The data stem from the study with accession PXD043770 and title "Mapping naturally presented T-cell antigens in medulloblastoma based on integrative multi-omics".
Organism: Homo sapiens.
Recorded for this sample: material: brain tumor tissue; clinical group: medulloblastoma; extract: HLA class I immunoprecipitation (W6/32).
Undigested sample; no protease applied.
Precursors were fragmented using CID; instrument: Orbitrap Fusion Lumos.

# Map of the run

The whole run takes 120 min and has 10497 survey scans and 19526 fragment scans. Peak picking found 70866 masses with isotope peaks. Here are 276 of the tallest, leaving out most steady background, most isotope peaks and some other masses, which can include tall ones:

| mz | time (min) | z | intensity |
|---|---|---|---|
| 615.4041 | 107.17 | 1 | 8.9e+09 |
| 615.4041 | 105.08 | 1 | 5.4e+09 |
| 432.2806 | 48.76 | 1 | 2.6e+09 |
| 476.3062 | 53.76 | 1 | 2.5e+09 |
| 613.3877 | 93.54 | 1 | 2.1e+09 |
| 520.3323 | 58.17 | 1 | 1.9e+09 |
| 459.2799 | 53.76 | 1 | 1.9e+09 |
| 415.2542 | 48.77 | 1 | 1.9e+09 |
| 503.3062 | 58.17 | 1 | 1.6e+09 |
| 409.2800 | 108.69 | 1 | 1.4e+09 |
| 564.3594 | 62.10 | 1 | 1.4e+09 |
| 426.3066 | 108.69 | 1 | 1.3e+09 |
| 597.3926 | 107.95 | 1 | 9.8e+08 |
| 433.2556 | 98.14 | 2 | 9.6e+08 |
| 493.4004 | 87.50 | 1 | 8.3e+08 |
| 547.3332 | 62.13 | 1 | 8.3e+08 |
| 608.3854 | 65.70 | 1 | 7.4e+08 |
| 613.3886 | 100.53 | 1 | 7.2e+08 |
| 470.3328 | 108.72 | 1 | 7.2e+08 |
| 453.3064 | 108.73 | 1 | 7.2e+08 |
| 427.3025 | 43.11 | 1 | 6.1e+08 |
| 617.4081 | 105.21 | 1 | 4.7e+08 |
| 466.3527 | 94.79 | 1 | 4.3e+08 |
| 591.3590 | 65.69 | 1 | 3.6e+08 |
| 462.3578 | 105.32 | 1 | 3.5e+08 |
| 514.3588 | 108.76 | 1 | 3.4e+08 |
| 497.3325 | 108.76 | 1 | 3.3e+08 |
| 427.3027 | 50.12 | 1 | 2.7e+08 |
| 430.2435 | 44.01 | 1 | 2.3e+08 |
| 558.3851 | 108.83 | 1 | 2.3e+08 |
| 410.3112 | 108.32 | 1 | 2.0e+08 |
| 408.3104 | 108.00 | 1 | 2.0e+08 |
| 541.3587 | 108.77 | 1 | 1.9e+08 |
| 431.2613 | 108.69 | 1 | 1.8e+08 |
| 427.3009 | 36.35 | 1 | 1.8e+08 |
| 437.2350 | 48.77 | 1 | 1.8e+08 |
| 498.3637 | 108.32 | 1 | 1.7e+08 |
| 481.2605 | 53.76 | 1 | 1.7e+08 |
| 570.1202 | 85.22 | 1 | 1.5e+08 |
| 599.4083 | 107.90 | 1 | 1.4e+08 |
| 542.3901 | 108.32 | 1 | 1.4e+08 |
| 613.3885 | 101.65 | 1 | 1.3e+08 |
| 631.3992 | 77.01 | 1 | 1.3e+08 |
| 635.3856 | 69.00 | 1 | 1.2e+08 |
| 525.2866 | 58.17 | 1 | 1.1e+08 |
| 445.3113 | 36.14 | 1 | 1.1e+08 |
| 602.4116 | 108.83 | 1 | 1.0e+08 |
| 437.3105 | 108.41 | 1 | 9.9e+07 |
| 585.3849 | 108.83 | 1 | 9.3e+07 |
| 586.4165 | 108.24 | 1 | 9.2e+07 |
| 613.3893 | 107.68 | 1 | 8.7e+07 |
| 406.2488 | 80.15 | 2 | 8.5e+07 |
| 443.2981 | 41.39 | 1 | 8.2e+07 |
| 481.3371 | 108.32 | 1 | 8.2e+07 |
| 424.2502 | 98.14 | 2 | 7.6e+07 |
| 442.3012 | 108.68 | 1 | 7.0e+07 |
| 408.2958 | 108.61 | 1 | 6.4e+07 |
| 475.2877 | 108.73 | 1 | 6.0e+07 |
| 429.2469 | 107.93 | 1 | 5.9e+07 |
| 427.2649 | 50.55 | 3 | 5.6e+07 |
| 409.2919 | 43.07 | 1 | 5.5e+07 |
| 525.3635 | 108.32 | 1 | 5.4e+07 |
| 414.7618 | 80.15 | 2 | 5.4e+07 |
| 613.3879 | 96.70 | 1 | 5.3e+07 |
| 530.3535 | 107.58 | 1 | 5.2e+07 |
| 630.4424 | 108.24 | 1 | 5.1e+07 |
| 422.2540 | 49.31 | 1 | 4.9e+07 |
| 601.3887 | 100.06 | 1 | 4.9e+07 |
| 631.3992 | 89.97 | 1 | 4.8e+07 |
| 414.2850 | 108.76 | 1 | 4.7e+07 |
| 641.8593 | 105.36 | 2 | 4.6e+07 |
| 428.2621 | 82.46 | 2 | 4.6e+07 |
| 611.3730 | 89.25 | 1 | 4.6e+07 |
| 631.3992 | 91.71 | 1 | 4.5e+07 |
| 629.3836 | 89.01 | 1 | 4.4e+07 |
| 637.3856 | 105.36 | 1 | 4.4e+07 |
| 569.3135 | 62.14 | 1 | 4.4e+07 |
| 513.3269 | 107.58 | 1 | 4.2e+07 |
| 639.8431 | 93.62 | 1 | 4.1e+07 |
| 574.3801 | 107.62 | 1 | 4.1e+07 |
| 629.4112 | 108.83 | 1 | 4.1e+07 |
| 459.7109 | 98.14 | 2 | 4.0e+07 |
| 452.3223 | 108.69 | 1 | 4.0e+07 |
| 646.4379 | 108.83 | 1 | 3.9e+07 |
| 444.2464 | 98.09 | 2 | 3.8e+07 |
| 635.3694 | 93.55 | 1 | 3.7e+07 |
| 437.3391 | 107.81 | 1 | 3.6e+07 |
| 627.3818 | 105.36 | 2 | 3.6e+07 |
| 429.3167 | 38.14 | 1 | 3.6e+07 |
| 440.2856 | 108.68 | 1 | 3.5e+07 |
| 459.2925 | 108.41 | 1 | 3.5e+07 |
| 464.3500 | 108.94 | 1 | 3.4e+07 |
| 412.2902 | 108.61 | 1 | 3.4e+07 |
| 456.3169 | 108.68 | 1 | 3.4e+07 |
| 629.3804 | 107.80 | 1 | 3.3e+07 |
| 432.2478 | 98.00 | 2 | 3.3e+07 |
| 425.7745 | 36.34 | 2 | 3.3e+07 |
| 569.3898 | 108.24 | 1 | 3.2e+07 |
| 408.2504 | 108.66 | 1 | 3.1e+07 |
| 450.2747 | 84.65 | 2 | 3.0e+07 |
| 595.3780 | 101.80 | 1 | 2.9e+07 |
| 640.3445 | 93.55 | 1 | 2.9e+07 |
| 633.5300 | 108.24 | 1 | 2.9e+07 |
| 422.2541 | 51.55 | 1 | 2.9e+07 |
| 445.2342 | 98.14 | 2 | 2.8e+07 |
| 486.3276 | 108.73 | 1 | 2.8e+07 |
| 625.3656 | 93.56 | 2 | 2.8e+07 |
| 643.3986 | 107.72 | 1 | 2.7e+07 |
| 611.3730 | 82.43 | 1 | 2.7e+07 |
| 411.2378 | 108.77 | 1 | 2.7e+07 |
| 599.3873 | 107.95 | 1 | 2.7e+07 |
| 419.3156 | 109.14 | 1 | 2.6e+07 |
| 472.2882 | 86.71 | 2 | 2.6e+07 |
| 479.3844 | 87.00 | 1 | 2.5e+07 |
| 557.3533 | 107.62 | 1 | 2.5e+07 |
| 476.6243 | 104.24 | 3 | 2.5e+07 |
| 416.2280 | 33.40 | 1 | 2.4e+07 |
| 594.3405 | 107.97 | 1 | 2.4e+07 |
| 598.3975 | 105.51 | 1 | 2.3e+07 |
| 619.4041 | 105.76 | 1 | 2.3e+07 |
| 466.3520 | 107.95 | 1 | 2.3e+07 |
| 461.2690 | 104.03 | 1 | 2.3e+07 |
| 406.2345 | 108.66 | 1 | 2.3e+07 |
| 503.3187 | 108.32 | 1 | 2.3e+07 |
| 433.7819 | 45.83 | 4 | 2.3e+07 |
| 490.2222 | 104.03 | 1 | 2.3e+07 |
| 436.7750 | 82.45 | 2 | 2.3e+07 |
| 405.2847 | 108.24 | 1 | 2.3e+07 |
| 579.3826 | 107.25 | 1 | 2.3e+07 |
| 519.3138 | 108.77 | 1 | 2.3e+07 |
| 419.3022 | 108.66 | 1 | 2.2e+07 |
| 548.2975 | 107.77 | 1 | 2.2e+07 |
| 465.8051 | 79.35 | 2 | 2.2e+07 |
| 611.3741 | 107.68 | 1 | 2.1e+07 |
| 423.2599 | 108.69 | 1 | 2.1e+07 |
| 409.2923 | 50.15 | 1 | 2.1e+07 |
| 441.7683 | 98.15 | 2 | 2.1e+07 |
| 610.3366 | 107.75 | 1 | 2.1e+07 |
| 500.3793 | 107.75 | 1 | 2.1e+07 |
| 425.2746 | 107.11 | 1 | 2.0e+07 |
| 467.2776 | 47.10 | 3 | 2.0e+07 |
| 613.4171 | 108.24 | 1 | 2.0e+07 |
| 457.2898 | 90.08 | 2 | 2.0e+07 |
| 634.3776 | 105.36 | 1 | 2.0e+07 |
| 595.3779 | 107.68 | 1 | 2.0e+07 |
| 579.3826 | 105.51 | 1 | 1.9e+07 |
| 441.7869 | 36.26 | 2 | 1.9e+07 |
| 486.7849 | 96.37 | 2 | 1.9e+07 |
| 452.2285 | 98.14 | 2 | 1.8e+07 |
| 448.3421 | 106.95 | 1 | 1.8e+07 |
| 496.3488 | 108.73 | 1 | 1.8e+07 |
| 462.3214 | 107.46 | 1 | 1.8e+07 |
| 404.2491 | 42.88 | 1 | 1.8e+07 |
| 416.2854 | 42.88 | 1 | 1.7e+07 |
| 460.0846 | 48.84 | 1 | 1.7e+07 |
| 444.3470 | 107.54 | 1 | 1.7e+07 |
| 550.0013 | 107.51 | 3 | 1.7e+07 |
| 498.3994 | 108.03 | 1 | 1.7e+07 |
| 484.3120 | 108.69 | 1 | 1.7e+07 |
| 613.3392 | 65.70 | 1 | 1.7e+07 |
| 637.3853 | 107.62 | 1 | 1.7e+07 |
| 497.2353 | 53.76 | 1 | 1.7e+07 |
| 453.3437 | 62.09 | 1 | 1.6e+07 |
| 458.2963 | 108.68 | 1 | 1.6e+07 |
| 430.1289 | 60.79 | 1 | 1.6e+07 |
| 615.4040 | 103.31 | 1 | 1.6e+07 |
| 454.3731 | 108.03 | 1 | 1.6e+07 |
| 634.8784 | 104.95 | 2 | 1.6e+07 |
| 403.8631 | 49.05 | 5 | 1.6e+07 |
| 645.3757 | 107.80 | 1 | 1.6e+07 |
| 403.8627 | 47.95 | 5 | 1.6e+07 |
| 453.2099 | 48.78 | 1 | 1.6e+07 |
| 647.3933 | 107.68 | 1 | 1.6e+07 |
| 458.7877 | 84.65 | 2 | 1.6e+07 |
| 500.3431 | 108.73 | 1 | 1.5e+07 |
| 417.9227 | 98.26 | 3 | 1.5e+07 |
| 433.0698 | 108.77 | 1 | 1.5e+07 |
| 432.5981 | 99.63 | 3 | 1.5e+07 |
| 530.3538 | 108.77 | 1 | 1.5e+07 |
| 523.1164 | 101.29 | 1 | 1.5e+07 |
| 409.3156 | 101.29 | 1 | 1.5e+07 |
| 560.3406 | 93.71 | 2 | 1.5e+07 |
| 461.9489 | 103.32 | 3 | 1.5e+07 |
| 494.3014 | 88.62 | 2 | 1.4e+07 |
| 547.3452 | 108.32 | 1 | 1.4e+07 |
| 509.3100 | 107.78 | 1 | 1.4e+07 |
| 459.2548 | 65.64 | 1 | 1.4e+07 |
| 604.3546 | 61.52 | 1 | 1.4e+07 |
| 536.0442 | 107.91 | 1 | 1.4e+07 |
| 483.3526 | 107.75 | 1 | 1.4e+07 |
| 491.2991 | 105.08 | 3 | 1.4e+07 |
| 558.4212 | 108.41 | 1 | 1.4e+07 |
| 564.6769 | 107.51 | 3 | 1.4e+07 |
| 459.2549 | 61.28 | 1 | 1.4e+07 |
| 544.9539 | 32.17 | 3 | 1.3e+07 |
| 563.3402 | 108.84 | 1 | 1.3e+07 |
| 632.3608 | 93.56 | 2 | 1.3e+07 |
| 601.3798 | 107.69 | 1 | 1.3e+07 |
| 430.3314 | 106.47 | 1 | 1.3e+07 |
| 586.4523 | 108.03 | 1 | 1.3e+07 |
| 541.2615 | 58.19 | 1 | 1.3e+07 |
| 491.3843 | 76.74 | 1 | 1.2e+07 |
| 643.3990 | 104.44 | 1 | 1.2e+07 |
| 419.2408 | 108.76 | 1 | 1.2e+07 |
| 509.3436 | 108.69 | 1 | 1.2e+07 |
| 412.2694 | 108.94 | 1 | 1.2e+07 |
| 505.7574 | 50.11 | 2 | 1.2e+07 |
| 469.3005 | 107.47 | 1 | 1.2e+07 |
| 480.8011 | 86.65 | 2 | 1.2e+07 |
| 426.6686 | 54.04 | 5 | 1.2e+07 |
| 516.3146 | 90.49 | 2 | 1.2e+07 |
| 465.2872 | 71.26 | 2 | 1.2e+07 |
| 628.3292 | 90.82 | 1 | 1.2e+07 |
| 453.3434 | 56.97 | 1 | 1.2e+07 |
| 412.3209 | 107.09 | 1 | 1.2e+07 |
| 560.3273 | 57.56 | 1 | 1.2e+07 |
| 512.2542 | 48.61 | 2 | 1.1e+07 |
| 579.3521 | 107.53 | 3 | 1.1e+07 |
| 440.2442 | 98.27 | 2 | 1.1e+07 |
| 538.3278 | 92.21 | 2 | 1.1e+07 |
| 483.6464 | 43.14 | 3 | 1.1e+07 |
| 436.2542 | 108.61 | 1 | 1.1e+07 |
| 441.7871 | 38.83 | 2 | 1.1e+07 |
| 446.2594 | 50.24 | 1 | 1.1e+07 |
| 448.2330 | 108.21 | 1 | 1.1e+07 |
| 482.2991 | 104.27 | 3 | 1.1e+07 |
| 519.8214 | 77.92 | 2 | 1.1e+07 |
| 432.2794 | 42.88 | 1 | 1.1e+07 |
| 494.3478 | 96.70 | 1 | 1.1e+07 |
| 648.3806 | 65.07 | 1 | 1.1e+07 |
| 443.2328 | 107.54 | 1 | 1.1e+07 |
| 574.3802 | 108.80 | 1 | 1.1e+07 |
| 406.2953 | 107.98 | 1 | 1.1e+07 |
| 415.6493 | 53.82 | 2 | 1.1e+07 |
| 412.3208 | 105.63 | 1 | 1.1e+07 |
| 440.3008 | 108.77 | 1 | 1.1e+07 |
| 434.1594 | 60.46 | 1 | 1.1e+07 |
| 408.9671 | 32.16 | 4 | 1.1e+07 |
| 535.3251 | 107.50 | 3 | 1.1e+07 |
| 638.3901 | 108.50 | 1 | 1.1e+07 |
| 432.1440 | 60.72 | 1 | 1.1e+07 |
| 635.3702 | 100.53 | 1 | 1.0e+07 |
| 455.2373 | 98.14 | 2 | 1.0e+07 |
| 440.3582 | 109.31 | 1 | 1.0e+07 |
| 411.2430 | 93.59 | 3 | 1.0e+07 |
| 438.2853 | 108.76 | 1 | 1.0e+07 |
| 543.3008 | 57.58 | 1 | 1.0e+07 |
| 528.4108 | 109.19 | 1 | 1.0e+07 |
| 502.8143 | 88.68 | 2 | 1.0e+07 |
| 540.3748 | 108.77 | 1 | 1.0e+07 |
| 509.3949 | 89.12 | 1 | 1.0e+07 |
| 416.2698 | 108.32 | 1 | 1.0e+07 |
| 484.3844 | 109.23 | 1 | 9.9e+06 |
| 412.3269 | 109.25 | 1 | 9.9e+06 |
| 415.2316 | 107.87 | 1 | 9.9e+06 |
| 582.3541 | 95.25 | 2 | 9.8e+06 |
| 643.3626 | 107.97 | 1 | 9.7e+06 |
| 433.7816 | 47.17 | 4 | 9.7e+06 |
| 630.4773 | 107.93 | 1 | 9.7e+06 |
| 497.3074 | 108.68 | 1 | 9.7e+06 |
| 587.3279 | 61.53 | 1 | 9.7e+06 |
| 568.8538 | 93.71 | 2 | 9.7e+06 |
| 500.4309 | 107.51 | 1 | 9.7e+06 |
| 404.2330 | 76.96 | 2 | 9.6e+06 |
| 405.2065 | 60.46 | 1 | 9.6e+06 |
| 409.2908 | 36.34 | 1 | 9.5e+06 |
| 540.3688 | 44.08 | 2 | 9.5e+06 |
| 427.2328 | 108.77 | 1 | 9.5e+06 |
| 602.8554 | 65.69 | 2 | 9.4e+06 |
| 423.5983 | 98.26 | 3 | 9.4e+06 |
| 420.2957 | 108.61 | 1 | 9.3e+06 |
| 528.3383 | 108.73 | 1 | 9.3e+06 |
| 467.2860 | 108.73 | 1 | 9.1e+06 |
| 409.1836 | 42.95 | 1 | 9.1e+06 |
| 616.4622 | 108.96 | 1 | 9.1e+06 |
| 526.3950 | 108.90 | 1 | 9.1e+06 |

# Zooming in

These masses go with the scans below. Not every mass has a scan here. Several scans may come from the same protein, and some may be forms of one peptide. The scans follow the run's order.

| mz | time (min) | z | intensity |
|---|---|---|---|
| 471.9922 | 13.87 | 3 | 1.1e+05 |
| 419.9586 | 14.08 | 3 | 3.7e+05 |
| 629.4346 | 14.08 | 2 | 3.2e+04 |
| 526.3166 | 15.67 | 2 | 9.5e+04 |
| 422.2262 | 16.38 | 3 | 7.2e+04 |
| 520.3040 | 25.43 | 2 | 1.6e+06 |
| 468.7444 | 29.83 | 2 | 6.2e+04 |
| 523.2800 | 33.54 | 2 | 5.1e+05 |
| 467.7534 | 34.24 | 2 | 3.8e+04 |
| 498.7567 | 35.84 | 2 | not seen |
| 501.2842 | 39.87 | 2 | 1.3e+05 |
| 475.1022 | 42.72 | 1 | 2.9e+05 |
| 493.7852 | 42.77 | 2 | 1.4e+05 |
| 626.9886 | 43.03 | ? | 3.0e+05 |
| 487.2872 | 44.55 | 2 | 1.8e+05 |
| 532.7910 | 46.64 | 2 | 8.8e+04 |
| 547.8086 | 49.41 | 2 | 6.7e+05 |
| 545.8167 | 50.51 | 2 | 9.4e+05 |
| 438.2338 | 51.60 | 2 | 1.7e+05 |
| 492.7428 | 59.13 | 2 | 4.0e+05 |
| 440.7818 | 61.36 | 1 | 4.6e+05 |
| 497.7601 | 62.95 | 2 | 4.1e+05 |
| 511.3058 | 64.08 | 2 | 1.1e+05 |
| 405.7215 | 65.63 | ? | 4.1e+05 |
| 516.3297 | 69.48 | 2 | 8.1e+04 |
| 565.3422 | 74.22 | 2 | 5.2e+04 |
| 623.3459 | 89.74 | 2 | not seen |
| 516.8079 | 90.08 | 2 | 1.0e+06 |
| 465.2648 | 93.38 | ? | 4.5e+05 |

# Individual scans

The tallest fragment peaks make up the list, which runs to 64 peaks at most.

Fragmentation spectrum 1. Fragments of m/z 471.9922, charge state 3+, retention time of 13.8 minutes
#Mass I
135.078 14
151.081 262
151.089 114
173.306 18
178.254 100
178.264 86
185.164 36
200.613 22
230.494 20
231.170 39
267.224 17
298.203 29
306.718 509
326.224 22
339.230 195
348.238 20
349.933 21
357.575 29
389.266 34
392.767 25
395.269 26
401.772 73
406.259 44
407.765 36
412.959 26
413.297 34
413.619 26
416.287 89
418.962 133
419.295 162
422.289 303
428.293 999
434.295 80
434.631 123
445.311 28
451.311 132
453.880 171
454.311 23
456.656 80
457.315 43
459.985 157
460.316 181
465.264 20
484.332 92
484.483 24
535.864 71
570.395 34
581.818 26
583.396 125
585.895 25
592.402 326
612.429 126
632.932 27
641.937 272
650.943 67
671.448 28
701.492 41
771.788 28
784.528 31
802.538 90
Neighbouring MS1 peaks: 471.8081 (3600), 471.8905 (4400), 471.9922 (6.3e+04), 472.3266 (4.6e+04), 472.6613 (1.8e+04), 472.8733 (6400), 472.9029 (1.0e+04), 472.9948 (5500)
Peak annotations: y2 = 231.170, y6 = 701.492, y7 = 802.538, y7++ = 401.772, b3 = 413.297, b4 = 484.332, b5 = 612.429, b5++ = 306.718, b7++ = 407.765, b9++ = 535.864, b10++ = 592.402, b11++ = 641.937, y7-H2O = 784.528, y7-H2O++ = 392.767, b5-NH3++ = 298.203, b6-H2O++ = 348.238, b10-H2O++ = 583.396, b11-H2O++ = 632.932
Suggested sequence: RKKAKTTKKIVL
Confidence: 0.99

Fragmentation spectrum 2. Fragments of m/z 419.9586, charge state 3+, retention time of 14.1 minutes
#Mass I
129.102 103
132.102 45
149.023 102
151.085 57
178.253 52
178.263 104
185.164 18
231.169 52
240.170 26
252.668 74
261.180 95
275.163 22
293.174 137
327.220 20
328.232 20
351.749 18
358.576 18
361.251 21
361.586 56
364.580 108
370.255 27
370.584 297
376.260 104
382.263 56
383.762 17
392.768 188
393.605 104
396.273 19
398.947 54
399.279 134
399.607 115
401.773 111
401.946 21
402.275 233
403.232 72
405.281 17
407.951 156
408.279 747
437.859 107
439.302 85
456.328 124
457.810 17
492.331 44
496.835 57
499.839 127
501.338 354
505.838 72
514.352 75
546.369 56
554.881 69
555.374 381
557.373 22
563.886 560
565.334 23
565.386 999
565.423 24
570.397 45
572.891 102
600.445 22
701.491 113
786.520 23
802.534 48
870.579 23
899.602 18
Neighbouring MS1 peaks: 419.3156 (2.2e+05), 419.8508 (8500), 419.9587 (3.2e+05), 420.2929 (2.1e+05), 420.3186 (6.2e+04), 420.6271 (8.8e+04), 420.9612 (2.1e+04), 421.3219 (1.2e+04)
Against scan 1, this peptide measures about 156.10 Da lighter. The peaks in common include that scan's y2, y6, y7 and y7++. Moved by the same mass, divided by the ion's charge: that scan's b4 to 328.232 (b3 here), b5 to 456.328 (b4 here), b9++ to 457.810 (b8++ here), b10++ to 514.352 (b9++ here), b11++ to 563.886 (b10++ here).
Peak annotations: y1 = 132.102, y2 = 231.169, y5 = 600.445, y6 = 701.491, y7 = 802.534, y7++ = 401.773, y9++ = 501.338, y10++ = 565.386, b2++ = 129.102, b3 = 328.232, b4 = 456.328, b5 = 557.373, b7 = 786.520, b8++ = 457.810, b9++ = 514.352, b10++ = 563.886, y7-H2O++ = 392.768, y9-H2O++ = 492.331, b2-NH3 = 240.170, b4-NH3 = 439.302, b9-NH3++ = 505.838, b10-H2O++ = 554.881, b10-NH3++ = 555.374
Suggested sequence: KKAKTTKKIVL
Confidence: 0.99

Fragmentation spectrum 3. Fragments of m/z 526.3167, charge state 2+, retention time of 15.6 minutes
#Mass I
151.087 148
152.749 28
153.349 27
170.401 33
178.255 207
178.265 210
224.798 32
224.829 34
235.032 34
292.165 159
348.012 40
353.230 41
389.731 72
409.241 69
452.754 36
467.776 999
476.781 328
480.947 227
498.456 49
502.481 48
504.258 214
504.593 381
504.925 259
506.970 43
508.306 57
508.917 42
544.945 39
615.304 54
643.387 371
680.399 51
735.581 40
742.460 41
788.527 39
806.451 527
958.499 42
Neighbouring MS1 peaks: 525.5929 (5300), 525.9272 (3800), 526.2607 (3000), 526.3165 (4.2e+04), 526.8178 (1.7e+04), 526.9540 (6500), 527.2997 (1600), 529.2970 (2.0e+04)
Peak annotations: y3 = 409.241, y4 = 508.306, y6 = 680.399, b6 = 643.387, b7 = 806.451, b8++ = 467.776, internal YK = 292.165
Suggested sequence: RSKTAVYKV
Confidence: 0.99

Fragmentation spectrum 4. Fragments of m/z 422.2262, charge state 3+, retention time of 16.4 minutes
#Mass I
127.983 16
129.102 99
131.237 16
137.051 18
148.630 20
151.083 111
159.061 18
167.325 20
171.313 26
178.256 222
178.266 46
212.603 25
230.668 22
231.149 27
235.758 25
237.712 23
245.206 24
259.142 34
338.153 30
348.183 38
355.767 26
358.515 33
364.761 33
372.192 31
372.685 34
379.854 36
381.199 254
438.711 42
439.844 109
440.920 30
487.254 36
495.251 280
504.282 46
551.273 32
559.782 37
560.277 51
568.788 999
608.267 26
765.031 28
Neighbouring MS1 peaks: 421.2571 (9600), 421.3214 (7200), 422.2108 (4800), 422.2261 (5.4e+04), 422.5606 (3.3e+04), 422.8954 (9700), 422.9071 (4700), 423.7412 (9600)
Peak annotations: y3 = 348.183, y7++ = 438.711, y8++ = 495.251, y9++ = 568.788, b4 = 504.282, b6++ = 381.199, b9++ = 559.782, y1-H2O = 129.102, y9-NH3++ = 560.277, b2-NH3 = 259.142, b4-NH3 = 487.254, b6-H2O++ = 372.192, b6-NH3++ = 372.685, b9-NH3++ = 551.273
Suggested sequence: KFLDQERSNK
Confidence: 0.99

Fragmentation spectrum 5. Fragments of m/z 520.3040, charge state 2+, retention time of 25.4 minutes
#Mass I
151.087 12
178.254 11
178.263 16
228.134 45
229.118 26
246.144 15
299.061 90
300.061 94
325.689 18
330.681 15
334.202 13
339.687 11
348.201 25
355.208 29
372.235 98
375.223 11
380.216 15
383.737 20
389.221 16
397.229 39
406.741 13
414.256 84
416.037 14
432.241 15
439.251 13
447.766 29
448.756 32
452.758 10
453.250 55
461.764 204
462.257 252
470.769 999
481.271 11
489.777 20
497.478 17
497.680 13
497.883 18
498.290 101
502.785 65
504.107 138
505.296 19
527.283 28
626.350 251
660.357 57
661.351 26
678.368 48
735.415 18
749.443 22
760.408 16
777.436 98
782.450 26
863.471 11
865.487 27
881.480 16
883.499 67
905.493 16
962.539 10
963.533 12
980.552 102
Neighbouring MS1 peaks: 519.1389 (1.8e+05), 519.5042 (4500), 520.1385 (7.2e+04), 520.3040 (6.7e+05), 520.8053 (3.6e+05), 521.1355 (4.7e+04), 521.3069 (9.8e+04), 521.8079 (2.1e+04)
Peak annotations: y2 = 246.144, y4 = 432.241, y6 = 626.350, y7 = 782.450, y8 = 883.499, b3 = 414.256, b6++ = 348.201, b8++ = 461.764, y2-H2O = 228.134, y2-NH3 = 229.118, y8-H2O = 865.487, b3-NH3 = 397.229, b6-NH3 = 678.368, b6-NH3++ = 339.687, b7-NH3 = 777.436, b7-NH3++ = 389.221, b8-NH3 = 905.493, b8-H2O++ = 452.758, b8-NH3++ = 453.250, internal TRP = 355.208
Suggested sequence: RTRPPSVQV
Confidence: 0.99

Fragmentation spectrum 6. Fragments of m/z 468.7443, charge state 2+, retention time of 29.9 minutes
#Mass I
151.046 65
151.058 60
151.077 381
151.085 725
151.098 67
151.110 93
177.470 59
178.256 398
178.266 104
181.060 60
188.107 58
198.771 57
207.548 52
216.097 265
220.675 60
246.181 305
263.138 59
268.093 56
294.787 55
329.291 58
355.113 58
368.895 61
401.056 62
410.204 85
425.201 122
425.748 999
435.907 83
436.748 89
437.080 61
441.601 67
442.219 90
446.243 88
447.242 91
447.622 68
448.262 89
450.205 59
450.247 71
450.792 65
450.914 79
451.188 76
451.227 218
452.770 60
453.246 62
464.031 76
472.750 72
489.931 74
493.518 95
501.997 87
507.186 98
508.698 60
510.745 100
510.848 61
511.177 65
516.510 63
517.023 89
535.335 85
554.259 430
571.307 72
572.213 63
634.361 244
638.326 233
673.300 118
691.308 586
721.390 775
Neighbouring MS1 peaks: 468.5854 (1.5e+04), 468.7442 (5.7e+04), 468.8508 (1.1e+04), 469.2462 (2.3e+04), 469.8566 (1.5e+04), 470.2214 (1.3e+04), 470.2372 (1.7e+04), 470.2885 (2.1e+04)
Peak annotations: y2 = 246.181, y6 = 634.361, y7 = 721.390, b2 = 216.097, b5 = 507.186, b7 = 691.308, b8++ = 410.204, b7-H2O = 673.300, precursor-CH4SO++ = 436.748
Suggested sequence: SQSGM[Oxidation]ALKV
Confidence: 0.99

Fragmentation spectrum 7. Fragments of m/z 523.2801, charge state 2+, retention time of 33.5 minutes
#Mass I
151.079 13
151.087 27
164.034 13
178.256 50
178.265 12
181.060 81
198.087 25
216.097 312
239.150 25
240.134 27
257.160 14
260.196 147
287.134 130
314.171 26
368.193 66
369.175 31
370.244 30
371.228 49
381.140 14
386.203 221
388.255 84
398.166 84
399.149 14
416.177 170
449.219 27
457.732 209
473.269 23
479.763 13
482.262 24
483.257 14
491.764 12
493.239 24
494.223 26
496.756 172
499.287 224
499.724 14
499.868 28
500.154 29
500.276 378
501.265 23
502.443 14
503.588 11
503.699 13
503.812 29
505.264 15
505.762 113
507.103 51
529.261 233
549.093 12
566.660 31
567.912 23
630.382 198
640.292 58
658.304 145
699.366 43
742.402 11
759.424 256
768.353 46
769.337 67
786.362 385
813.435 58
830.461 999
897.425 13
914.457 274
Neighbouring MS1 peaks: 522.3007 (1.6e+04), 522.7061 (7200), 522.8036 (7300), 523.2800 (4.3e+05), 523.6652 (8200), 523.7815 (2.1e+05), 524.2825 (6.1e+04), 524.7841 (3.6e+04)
Peak annotations: y2 = 260.196, y3 = 388.255, y5 = 630.382, y6 = 759.424, y7 = 830.461, y8++ = 479.763, b2 = 216.097, b3 = 287.134, b4 = 416.177, b5 = 529.261, b6 = 658.304, b7 = 786.362, b8 = 914.457, b8++ = 457.732, y3-H2O = 370.244, y3-NH3 = 371.228, y4-H2O = 499.287, y4-NH3 = 500.276, y6-NH3 = 742.402, y7-NH3 = 813.435, b2-H2O = 198.087, b4-H2O = 398.166, b4-NH3 = 399.149, b6-H2O = 640.292, b7-H2O = 768.353, b7-NH3 = 769.337, b8-NH3 = 897.425, b8-NH3++ = 449.219, a5 = 501.265, internal QK = 257.160, internal AEI = 314.171, internal EQK-H2O = 368.193, internal EQK = 386.203
Suggested sequence: SQAEIEQKI
Confidence: 0.99

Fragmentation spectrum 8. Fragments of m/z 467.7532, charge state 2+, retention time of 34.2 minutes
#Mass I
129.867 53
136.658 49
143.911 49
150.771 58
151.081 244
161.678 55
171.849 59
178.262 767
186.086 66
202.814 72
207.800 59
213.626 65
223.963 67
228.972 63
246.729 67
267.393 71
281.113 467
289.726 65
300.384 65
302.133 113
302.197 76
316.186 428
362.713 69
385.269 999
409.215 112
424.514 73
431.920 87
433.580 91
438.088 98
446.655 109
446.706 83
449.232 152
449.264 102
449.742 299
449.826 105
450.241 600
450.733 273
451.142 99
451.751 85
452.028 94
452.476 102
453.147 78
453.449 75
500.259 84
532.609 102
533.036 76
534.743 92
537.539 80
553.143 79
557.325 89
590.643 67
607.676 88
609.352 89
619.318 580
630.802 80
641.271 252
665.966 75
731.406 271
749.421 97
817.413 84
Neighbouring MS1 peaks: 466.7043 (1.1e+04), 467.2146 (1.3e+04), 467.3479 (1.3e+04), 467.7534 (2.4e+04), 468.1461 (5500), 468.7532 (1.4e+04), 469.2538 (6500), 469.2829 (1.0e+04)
Peak annotations: y3 = 316.186, y7 = 749.421, b2 = 186.086, b6 = 619.318, b8 = 817.413, b8++ = 409.215, y7-H2O = 731.406
Suggested sequence: GQSKFAPTV
Confidence: 0.80

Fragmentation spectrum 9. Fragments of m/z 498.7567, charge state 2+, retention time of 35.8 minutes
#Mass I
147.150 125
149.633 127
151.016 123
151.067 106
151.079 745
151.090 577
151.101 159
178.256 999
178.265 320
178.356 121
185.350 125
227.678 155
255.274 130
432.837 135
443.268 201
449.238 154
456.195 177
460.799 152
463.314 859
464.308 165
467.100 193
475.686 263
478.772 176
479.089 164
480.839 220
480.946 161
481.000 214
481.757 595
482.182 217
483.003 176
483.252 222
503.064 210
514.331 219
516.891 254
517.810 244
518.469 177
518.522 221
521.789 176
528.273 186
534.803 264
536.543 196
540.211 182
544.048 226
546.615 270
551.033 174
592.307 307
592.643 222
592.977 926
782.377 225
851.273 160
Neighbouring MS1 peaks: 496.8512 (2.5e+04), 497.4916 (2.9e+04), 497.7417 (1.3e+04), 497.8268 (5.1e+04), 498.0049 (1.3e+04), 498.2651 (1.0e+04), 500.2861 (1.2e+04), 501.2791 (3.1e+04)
Peak annotations: none made
Suggested sequence: no confident match

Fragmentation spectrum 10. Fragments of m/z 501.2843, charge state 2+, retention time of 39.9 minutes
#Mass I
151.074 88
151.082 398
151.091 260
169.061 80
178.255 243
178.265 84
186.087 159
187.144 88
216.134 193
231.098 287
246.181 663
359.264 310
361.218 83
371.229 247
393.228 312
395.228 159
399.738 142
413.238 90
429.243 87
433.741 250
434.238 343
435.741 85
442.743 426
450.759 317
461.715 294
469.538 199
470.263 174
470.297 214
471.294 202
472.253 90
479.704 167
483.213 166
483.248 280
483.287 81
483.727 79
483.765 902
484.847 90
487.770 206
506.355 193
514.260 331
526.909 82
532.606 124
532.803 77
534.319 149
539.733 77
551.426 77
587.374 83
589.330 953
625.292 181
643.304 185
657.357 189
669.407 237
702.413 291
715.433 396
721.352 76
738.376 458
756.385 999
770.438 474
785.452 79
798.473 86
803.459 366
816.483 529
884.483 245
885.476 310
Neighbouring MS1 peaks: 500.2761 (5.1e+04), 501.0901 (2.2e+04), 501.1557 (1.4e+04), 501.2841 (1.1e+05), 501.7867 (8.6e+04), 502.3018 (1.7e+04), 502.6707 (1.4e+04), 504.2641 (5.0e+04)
Peak annotations: y2 = 246.181, y3 = 359.264, y5 = 587.374, y6 = 715.433, y7 = 816.483, b2 = 186.087, b5 = 514.260, b6 = 643.304, b7 = 756.385, b8 = 884.483, b8++ = 442.743, y4-H2O = 470.297, y7-H2O = 798.473, y7-H2O++ = 399.738, b2-NH3 = 169.061, b6-H2O = 625.292, b7-H2O = 738.376, b8-H2O++ = 433.741, internal EIK = 371.229, internal QVEI = 470.263
Suggested sequence: GQTQVEIKV
Confidence: 0.99

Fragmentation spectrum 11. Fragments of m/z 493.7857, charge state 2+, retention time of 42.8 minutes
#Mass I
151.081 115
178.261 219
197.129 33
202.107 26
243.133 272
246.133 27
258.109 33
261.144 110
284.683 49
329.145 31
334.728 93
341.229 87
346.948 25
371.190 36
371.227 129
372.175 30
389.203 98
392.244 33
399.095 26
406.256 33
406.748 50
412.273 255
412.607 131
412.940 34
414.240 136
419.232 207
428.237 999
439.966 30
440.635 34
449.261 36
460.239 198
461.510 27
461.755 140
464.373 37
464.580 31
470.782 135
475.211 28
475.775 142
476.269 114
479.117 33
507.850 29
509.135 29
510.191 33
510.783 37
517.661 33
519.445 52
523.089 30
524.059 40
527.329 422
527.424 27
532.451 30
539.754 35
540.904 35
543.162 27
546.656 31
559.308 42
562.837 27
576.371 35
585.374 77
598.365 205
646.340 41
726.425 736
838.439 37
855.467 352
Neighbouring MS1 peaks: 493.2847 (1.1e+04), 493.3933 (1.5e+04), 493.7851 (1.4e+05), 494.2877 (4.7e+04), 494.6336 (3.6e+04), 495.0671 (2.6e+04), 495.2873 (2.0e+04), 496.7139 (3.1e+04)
Peak annotations: y2 = 261.144, y3 = 389.203, y4 = 460.239, y5 = 559.308, y6 = 646.340, b3 = 341.229, b5 = 527.329, b6 = 598.365, b7 = 726.425, b8 = 855.467, b8++ = 428.237, y2-H2O = 243.133, y3-H2O = 371.190, y3-NH3 = 372.175, b8-NH3 = 838.439, b8-H2O++ = 419.232, internal QE = 258.109, internal AQE = 329.145, internal LASV = 371.227
Suggested sequence: RLASVAQEL
Confidence: 0.99

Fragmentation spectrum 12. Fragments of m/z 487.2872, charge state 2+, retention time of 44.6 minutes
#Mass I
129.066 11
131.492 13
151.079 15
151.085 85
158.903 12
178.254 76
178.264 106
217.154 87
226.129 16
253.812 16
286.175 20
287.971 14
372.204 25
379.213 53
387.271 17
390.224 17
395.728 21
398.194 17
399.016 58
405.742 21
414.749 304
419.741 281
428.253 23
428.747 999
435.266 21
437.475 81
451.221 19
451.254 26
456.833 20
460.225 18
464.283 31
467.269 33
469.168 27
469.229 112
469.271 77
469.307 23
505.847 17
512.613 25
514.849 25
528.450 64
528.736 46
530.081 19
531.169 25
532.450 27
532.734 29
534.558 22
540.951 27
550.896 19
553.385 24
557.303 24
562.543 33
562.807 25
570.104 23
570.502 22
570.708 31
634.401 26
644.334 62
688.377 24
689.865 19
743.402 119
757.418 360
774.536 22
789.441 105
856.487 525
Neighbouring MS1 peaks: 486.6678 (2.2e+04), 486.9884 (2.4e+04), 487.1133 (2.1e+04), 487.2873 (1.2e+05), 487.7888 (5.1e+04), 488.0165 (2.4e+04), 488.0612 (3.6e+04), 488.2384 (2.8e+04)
Peak annotations: y2 = 217.154, y7 = 789.441, b5 = 557.303, b6 = 644.334, b7 = 757.418, b7++ = 379.213, b8 = 856.487, b8++ = 428.747, b8-H2O++ = 419.741
Suggested sequence: ALSRESLVV
Confidence: 0.98

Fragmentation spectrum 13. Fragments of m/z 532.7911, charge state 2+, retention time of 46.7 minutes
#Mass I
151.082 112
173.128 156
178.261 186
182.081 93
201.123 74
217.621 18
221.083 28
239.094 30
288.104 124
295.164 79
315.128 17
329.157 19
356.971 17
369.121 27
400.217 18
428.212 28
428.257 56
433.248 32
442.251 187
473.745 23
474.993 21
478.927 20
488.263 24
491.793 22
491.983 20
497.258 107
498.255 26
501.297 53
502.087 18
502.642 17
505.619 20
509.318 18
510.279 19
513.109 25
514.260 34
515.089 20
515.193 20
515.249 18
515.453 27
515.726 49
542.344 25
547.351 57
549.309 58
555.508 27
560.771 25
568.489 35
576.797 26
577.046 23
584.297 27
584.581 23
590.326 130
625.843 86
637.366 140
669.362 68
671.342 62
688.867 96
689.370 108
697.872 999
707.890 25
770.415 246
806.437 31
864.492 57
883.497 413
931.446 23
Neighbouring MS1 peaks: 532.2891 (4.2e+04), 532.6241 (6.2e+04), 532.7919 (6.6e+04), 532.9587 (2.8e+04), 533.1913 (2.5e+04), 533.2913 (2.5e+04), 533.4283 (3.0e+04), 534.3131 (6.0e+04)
Peak annotations: y1 = 182.081, y2 = 295.164, y5 = 637.366, y7 = 864.492, b3 = 315.128, b4 = 428.212, b5 = 515.249, b6 = 671.342, b7 = 770.415, b8 = 883.497, b8++ = 442.251, y8-H2O++ = 488.263, b8-H2O++ = 433.248, a4 = 400.217
Suggested sequence: AENISRVLY
Confidence: 0.99

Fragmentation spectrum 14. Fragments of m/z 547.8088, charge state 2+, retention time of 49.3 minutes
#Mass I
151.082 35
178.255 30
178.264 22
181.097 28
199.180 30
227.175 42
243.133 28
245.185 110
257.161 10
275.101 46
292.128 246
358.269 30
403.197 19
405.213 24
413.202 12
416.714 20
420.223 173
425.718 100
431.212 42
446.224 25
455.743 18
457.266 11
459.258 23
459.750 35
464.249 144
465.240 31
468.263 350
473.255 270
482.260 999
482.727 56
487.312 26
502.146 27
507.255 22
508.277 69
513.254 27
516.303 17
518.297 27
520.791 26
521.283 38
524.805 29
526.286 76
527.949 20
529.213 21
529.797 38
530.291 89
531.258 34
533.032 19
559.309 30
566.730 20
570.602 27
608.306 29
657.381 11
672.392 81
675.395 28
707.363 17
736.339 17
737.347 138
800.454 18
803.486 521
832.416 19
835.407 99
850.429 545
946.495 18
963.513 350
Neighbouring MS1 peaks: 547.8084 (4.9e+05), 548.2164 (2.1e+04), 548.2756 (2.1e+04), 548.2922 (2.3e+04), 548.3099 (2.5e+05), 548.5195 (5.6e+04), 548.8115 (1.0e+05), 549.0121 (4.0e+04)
Peak annotations: y2 = 245.185, y3 = 358.269, y4 = 487.312, y6 = 675.395, y7 = 803.486, b2 = 292.128, b3 = 420.223, b4 = 507.255, b5 = 608.306, b6 = 737.347, b7 = 850.429, b7++ = 425.718, b8 = 963.513, b8++ = 482.260, y2-H2O = 227.175, y6-H2O = 657.381, y8-H2O++ = 457.266, b2-NH3 = 275.101, b3-NH3 = 403.197, b7-H2O = 832.416, b7-H2O++ = 416.714, b8-NH3 = 946.495, b8-H2O++ = 473.255, internal EL = 243.133, internal QK = 257.161, internal STEL = 431.212, internal KSTE = 446.224
Suggested sequence: YQKSTELLI
Confidence: 0.99

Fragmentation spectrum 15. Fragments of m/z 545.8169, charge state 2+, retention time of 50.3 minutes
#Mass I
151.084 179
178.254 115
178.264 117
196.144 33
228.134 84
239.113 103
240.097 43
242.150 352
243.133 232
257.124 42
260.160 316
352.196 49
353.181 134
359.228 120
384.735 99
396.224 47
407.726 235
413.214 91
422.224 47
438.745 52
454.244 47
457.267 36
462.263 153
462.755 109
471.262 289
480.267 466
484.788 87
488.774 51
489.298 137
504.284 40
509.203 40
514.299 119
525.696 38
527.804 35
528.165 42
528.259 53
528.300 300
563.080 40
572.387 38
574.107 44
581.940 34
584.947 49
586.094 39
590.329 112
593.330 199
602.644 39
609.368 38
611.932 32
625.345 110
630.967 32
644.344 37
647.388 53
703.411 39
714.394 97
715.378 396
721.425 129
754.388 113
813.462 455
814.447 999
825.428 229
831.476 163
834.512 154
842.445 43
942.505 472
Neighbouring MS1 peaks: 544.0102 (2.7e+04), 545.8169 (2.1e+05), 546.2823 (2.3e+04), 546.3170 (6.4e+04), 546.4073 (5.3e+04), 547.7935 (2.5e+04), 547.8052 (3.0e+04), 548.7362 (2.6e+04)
Peak annotations: y2 = 260.160, y3 = 359.228, y5 = 593.330, y6 = 721.425, y7 = 834.512, b2 = 257.124, b7 = 831.476, b8++ = 480.267, y2-H2O = 242.150, y2-NH3 = 243.133, b2-H2O = 239.113, b2-NH3 = 240.097, b3-H2O = 352.196, b3-NH3 = 353.181, b5-NH3 = 644.344, b6-H2O = 714.394, b6-NH3 = 715.378, b7-H2O = 813.462, b7-NH3 = 814.447, b7-NH3++ = 407.726, b8-NH3 = 942.505, b8-H2O++ = 471.262, internal VQ = 228.134
Suggested sequence: QQLKYAVQI
Confidence: 0.99

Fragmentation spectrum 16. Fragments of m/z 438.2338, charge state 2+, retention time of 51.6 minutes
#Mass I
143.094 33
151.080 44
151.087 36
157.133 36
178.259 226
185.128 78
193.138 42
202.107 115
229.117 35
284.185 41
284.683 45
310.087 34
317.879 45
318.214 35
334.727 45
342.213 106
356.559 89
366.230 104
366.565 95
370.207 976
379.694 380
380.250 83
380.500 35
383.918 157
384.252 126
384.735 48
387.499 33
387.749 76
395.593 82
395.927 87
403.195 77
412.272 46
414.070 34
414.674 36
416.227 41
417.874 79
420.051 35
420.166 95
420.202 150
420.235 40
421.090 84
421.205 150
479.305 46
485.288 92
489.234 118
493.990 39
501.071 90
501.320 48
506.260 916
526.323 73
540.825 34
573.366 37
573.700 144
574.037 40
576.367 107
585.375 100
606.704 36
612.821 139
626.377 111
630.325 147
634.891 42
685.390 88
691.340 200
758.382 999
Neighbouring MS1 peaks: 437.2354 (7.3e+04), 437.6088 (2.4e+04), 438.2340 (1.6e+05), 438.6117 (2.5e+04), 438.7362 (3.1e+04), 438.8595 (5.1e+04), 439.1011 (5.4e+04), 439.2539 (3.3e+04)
Peak annotations: y4 = 506.260, y7 = 691.340, b2 = 185.128, b5 = 370.207, b7 = 630.325, b8 = 758.382, y2-NH3 = 229.117, y4-NH3 = 489.234, a2 = 157.133, a5 = 342.213
Suggested sequence: ALGGAPYQV
Confidence: 0.99

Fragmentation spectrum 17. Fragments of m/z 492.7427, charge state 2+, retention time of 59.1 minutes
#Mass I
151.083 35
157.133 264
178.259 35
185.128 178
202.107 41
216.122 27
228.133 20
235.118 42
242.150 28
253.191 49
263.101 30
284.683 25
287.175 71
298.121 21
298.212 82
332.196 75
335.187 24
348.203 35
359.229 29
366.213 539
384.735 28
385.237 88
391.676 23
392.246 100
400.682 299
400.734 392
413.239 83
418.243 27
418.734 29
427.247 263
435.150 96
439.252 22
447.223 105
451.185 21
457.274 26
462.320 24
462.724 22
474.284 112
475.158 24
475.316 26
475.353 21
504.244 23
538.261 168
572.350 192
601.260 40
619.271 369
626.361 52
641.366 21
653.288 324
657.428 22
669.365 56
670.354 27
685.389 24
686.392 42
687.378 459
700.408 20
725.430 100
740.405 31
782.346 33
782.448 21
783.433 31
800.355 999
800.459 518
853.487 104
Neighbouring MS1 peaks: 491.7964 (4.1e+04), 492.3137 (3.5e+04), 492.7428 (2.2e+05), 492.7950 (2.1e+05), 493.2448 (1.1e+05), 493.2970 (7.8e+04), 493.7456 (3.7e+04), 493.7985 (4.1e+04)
Peak annotations: y3 = 366.213, y5 = 538.261, y6 = 653.288, y7 = 800.355, y7++ = 400.682, b2 = 185.128, b3 = 332.196, b4 = 447.223, b5 = 504.244, b6 = 619.271, y3-H2O = 348.203, y7-H2O = 782.346, y7-H2O++ = 391.676, b6-H2O = 601.260, a2 = 157.133, internal PH = 235.118, internal FD = 263.101, internal FDGD = 435.150
Suggested sequence: ALFDGDPHL
Confidence: 0.99
Probable second peptide in the scan: ALLDGRVQL, charge 2, m/z 492.80; its peaks: b3 = 298.212, y3 = 359.229, b4 = 413.239, y5 = 572.350, b6 = 626.361, y6 = 687.378, b7 = 725.430, y7 = 800.459, b8 = 853.487

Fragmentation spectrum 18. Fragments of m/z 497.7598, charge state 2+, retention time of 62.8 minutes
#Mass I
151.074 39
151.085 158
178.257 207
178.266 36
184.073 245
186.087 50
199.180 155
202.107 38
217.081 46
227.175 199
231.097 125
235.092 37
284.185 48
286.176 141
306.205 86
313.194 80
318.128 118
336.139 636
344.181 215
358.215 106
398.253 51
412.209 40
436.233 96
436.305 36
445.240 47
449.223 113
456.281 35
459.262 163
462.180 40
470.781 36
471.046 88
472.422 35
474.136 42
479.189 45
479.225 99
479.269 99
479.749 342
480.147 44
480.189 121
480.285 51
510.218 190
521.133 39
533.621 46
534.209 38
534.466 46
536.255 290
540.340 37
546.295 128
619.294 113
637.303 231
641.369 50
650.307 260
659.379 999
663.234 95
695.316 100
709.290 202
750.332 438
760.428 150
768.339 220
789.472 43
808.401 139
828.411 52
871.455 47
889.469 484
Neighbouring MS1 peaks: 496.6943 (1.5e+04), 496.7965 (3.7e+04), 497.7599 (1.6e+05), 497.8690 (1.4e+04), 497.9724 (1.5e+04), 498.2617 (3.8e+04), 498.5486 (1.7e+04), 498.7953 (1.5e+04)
Peak annotations: y2 = 235.092, y3 = 336.139, y4 = 449.223, y5 = 536.255, y6 = 637.303, y7 = 768.339, b2 = 227.175, b3 = 358.215, b4 = 459.262, b5 = 546.295, b6 = 659.379, b7 = 760.428, b8 = 889.469, y2-H2O = 217.081, y3-H2O = 318.128, y6-H2O = 619.294, y7-H2O = 750.332, b6-H2O = 641.369, b8-H2O = 871.455, a2 = 199.180, internal TE = 231.097, internal LTE = 344.181
Suggested sequence: LLMTSLTES
Confidence: 0.99

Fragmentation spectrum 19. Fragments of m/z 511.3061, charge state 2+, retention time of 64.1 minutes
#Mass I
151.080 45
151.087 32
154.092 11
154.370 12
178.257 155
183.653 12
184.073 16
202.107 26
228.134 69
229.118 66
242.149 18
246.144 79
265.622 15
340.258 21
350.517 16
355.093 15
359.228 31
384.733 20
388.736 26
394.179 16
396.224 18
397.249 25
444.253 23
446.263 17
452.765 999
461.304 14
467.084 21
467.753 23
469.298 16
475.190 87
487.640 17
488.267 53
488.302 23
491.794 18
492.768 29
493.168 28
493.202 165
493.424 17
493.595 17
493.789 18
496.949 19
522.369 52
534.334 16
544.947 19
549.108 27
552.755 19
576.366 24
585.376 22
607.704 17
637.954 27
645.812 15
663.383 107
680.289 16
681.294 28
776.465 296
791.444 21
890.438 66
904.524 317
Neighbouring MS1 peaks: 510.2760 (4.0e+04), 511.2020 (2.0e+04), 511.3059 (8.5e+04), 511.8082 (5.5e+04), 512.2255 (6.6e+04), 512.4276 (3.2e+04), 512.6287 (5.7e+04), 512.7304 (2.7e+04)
Peak annotations: y2 = 246.144, y3 = 359.228, y4 = 488.267, b5 = 534.334, b6 = 663.383, b7 = 776.465, b7++ = 388.736, b8 = 904.524, b8++ = 452.765, y2-H2O = 228.134, y2-NH3 = 229.118, b8-NH3++ = 444.253, internal IQ = 242.149
Suggested sequence: ALIHVEIQV
Confidence: 0.99

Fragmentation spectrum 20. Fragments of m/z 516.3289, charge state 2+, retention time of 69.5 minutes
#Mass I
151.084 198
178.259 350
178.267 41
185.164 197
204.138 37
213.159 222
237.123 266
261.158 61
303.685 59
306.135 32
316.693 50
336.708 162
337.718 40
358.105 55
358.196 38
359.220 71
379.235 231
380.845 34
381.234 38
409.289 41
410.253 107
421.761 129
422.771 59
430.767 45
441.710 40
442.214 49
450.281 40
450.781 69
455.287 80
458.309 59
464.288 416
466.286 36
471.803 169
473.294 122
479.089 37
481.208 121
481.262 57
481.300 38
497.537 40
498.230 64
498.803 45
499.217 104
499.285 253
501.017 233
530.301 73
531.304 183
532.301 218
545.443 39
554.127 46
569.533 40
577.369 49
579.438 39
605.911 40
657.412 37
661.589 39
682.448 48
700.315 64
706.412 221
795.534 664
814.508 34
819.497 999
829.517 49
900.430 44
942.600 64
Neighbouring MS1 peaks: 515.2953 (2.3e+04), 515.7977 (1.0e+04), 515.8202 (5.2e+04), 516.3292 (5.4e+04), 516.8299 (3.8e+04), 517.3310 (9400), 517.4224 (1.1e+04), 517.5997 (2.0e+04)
Peak annotations: y2 = 237.123, y5 = 577.369, y6 = 706.412, y7 = 819.497, y7++ = 410.253, b2 = 213.159, b4 = 455.287, b6 = 682.448, b7 = 795.534, b8 = 942.600, b8++ = 471.803, a2 = 185.164, internal IF = 261.158
Suggested sequence: VLLEKVIFA
Confidence: 0.99

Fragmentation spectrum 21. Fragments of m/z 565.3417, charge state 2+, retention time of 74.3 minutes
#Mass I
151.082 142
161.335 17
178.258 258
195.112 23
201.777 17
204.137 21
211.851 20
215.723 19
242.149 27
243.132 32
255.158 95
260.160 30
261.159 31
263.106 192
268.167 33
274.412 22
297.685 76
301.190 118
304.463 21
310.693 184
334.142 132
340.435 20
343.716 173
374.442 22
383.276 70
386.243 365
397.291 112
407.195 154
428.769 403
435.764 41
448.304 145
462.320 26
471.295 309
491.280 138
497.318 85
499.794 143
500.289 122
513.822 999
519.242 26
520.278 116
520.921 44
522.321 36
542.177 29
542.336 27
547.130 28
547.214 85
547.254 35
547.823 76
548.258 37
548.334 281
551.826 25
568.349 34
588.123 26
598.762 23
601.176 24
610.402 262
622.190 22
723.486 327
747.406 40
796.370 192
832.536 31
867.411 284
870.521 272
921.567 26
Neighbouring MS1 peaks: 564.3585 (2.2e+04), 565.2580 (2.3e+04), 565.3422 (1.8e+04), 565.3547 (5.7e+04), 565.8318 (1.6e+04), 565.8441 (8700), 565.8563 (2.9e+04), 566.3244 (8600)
Peak annotations: y2 = 260.160, y3 = 407.195, y4 = 520.278, y6 = 747.406, b3 = 383.276, b4 = 497.318, b5 = 610.402, b6 = 723.486, b7 = 870.521, b7++ = 435.764, b8++ = 499.794, y2-H2O = 242.149, y2-NH3 = 243.132, b8-NH3++ = 491.280
Suggested sequence: RLLNILM[Oxidation]QL
Confidence: 0.99

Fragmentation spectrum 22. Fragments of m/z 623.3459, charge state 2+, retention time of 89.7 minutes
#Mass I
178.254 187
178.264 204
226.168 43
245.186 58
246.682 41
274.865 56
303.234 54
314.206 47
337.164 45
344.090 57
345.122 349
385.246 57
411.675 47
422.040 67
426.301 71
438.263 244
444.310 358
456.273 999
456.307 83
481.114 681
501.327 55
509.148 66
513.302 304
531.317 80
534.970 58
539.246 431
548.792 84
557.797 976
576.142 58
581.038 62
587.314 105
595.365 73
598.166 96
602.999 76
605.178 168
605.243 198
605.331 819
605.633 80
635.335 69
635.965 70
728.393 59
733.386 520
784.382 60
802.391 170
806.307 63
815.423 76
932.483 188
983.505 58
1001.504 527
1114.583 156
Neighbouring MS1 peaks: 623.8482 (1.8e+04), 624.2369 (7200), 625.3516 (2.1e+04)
Peak annotations: y2 = 245.186, y6 = 733.386, y8 = 932.483, b3 = 314.206, b4 = 385.246, b5 = 513.302, b7 = 728.393, b8 = 815.423, b9 = 1001.504, b10 = 1114.583
Suggested sequence: SLLAQNTSWLL
Confidence: 0.99

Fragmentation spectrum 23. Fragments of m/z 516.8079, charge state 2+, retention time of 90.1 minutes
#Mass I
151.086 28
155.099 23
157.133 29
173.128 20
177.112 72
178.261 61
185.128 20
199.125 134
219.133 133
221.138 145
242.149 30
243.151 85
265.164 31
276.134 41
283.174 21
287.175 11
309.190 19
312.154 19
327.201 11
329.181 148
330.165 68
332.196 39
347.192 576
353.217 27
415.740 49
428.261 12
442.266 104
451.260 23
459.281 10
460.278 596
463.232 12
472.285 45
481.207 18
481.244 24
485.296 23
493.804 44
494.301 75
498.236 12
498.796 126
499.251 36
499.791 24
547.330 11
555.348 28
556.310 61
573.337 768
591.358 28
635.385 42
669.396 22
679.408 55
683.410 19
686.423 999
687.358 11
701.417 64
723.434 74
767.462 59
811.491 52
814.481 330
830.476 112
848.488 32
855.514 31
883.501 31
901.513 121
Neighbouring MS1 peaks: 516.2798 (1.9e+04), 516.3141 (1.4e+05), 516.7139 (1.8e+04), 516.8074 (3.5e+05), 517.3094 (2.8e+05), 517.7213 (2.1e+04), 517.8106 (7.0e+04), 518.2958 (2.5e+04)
Peak annotations: y2 = 219.133, y3 = 347.192, y4 = 460.278, y6 = 701.417, y7 = 848.488, b2 = 185.128, b3 = 332.196, b5 = 573.337, b6 = 686.423, b7 = 814.481, b8 = 901.513, y3-H2O = 329.181, y3-NH3 = 330.165, y4-H2O = 442.266, y5-H2O = 555.348, y6-H2O = 683.410, y7-H2O = 830.476, b5-NH3 = 556.310, b6-NH3 = 669.396, b8-H2O = 883.501, a2 = 157.133, internal QI = 242.149, internal FQ = 276.134
Suggested sequence: AIFQIIQSI
Confidence: 0.99

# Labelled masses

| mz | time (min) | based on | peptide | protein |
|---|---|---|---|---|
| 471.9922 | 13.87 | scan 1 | RKKAKTTKKIVL | RPL36A (or a close relative) |
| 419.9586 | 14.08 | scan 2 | KKAKTTKKIVL | RPL36A (or a close relative) |
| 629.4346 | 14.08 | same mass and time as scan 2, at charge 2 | KKAKTTKKIVL | RPL36A (or a close relative) |
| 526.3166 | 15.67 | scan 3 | RSKTAVYKV | CAVIN1 |
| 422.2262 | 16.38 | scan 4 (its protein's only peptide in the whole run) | KFLDQERSNK | NSRP1 (rests on one peptide) |
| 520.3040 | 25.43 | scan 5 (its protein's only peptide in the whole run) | RTRPPSVQV | HLA-DMB (rests on one peptide) |
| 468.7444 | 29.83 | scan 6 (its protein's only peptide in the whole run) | SQSGM[Oxidation]ALKV | RAI2 (rests on one peptide) |
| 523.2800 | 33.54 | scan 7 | SQAEIEQKI | RASSF1 |
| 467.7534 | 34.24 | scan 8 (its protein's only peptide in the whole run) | GQSKFAPTV (uncertain) | SNX29P2 (or a close relative), if the peptide is right (rests on one peptide) |
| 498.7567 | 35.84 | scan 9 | not assigned | - |
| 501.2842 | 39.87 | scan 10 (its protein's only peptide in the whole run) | GQTQVEIKV | HSPA9 (rests on one peptide) |
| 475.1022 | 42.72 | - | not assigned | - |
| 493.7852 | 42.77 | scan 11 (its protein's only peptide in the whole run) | RLASVAQEL | BICD2 (rests on one peptide) |
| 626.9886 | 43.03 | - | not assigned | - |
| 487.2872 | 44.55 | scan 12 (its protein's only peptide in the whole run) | ALSRESLVV | LSR (rests on one peptide) |
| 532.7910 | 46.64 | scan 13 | AENISRVLY | PYGB (or a close relative) |
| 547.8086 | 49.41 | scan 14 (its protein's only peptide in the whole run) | YQKSTELLI | H3-3A (or a close relative) (rests on one peptide) |
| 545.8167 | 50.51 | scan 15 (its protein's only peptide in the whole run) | QQLKYAVQI | JAK1 (rests on one peptide) |
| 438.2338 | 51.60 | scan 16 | ALGGAPYQV | MFSD2A |
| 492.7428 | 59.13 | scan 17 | ALFDGDPHL | PRUNE2 |
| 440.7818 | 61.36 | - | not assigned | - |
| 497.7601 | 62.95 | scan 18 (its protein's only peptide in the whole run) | LLMTSLTES | LRRN1 (rests on one peptide) |
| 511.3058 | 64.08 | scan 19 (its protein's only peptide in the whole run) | ALIHVEIQV | PCDH12 (rests on one peptide) |
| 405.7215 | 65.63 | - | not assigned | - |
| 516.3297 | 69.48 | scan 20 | VLLEKVIFA | WLS |
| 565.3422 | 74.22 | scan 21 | RLLNILM[Oxidation]QL | SMARCA5 (or a close relative) |
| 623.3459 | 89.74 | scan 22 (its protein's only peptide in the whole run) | SLLAQNTSWLL | THY1 (rests on one peptide) |
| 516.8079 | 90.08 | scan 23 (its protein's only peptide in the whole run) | AIFQIIQSI | SERP1 (or a close relative) (rests on one peptide) |
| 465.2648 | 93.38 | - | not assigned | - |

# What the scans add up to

- Scans 1 and 2: 2 peptides of Large ribosomal subunit protein eL42 (RPL36A, P83881). These scans cover residues 57-68 of its 106 residues. Each could also come from a close relative.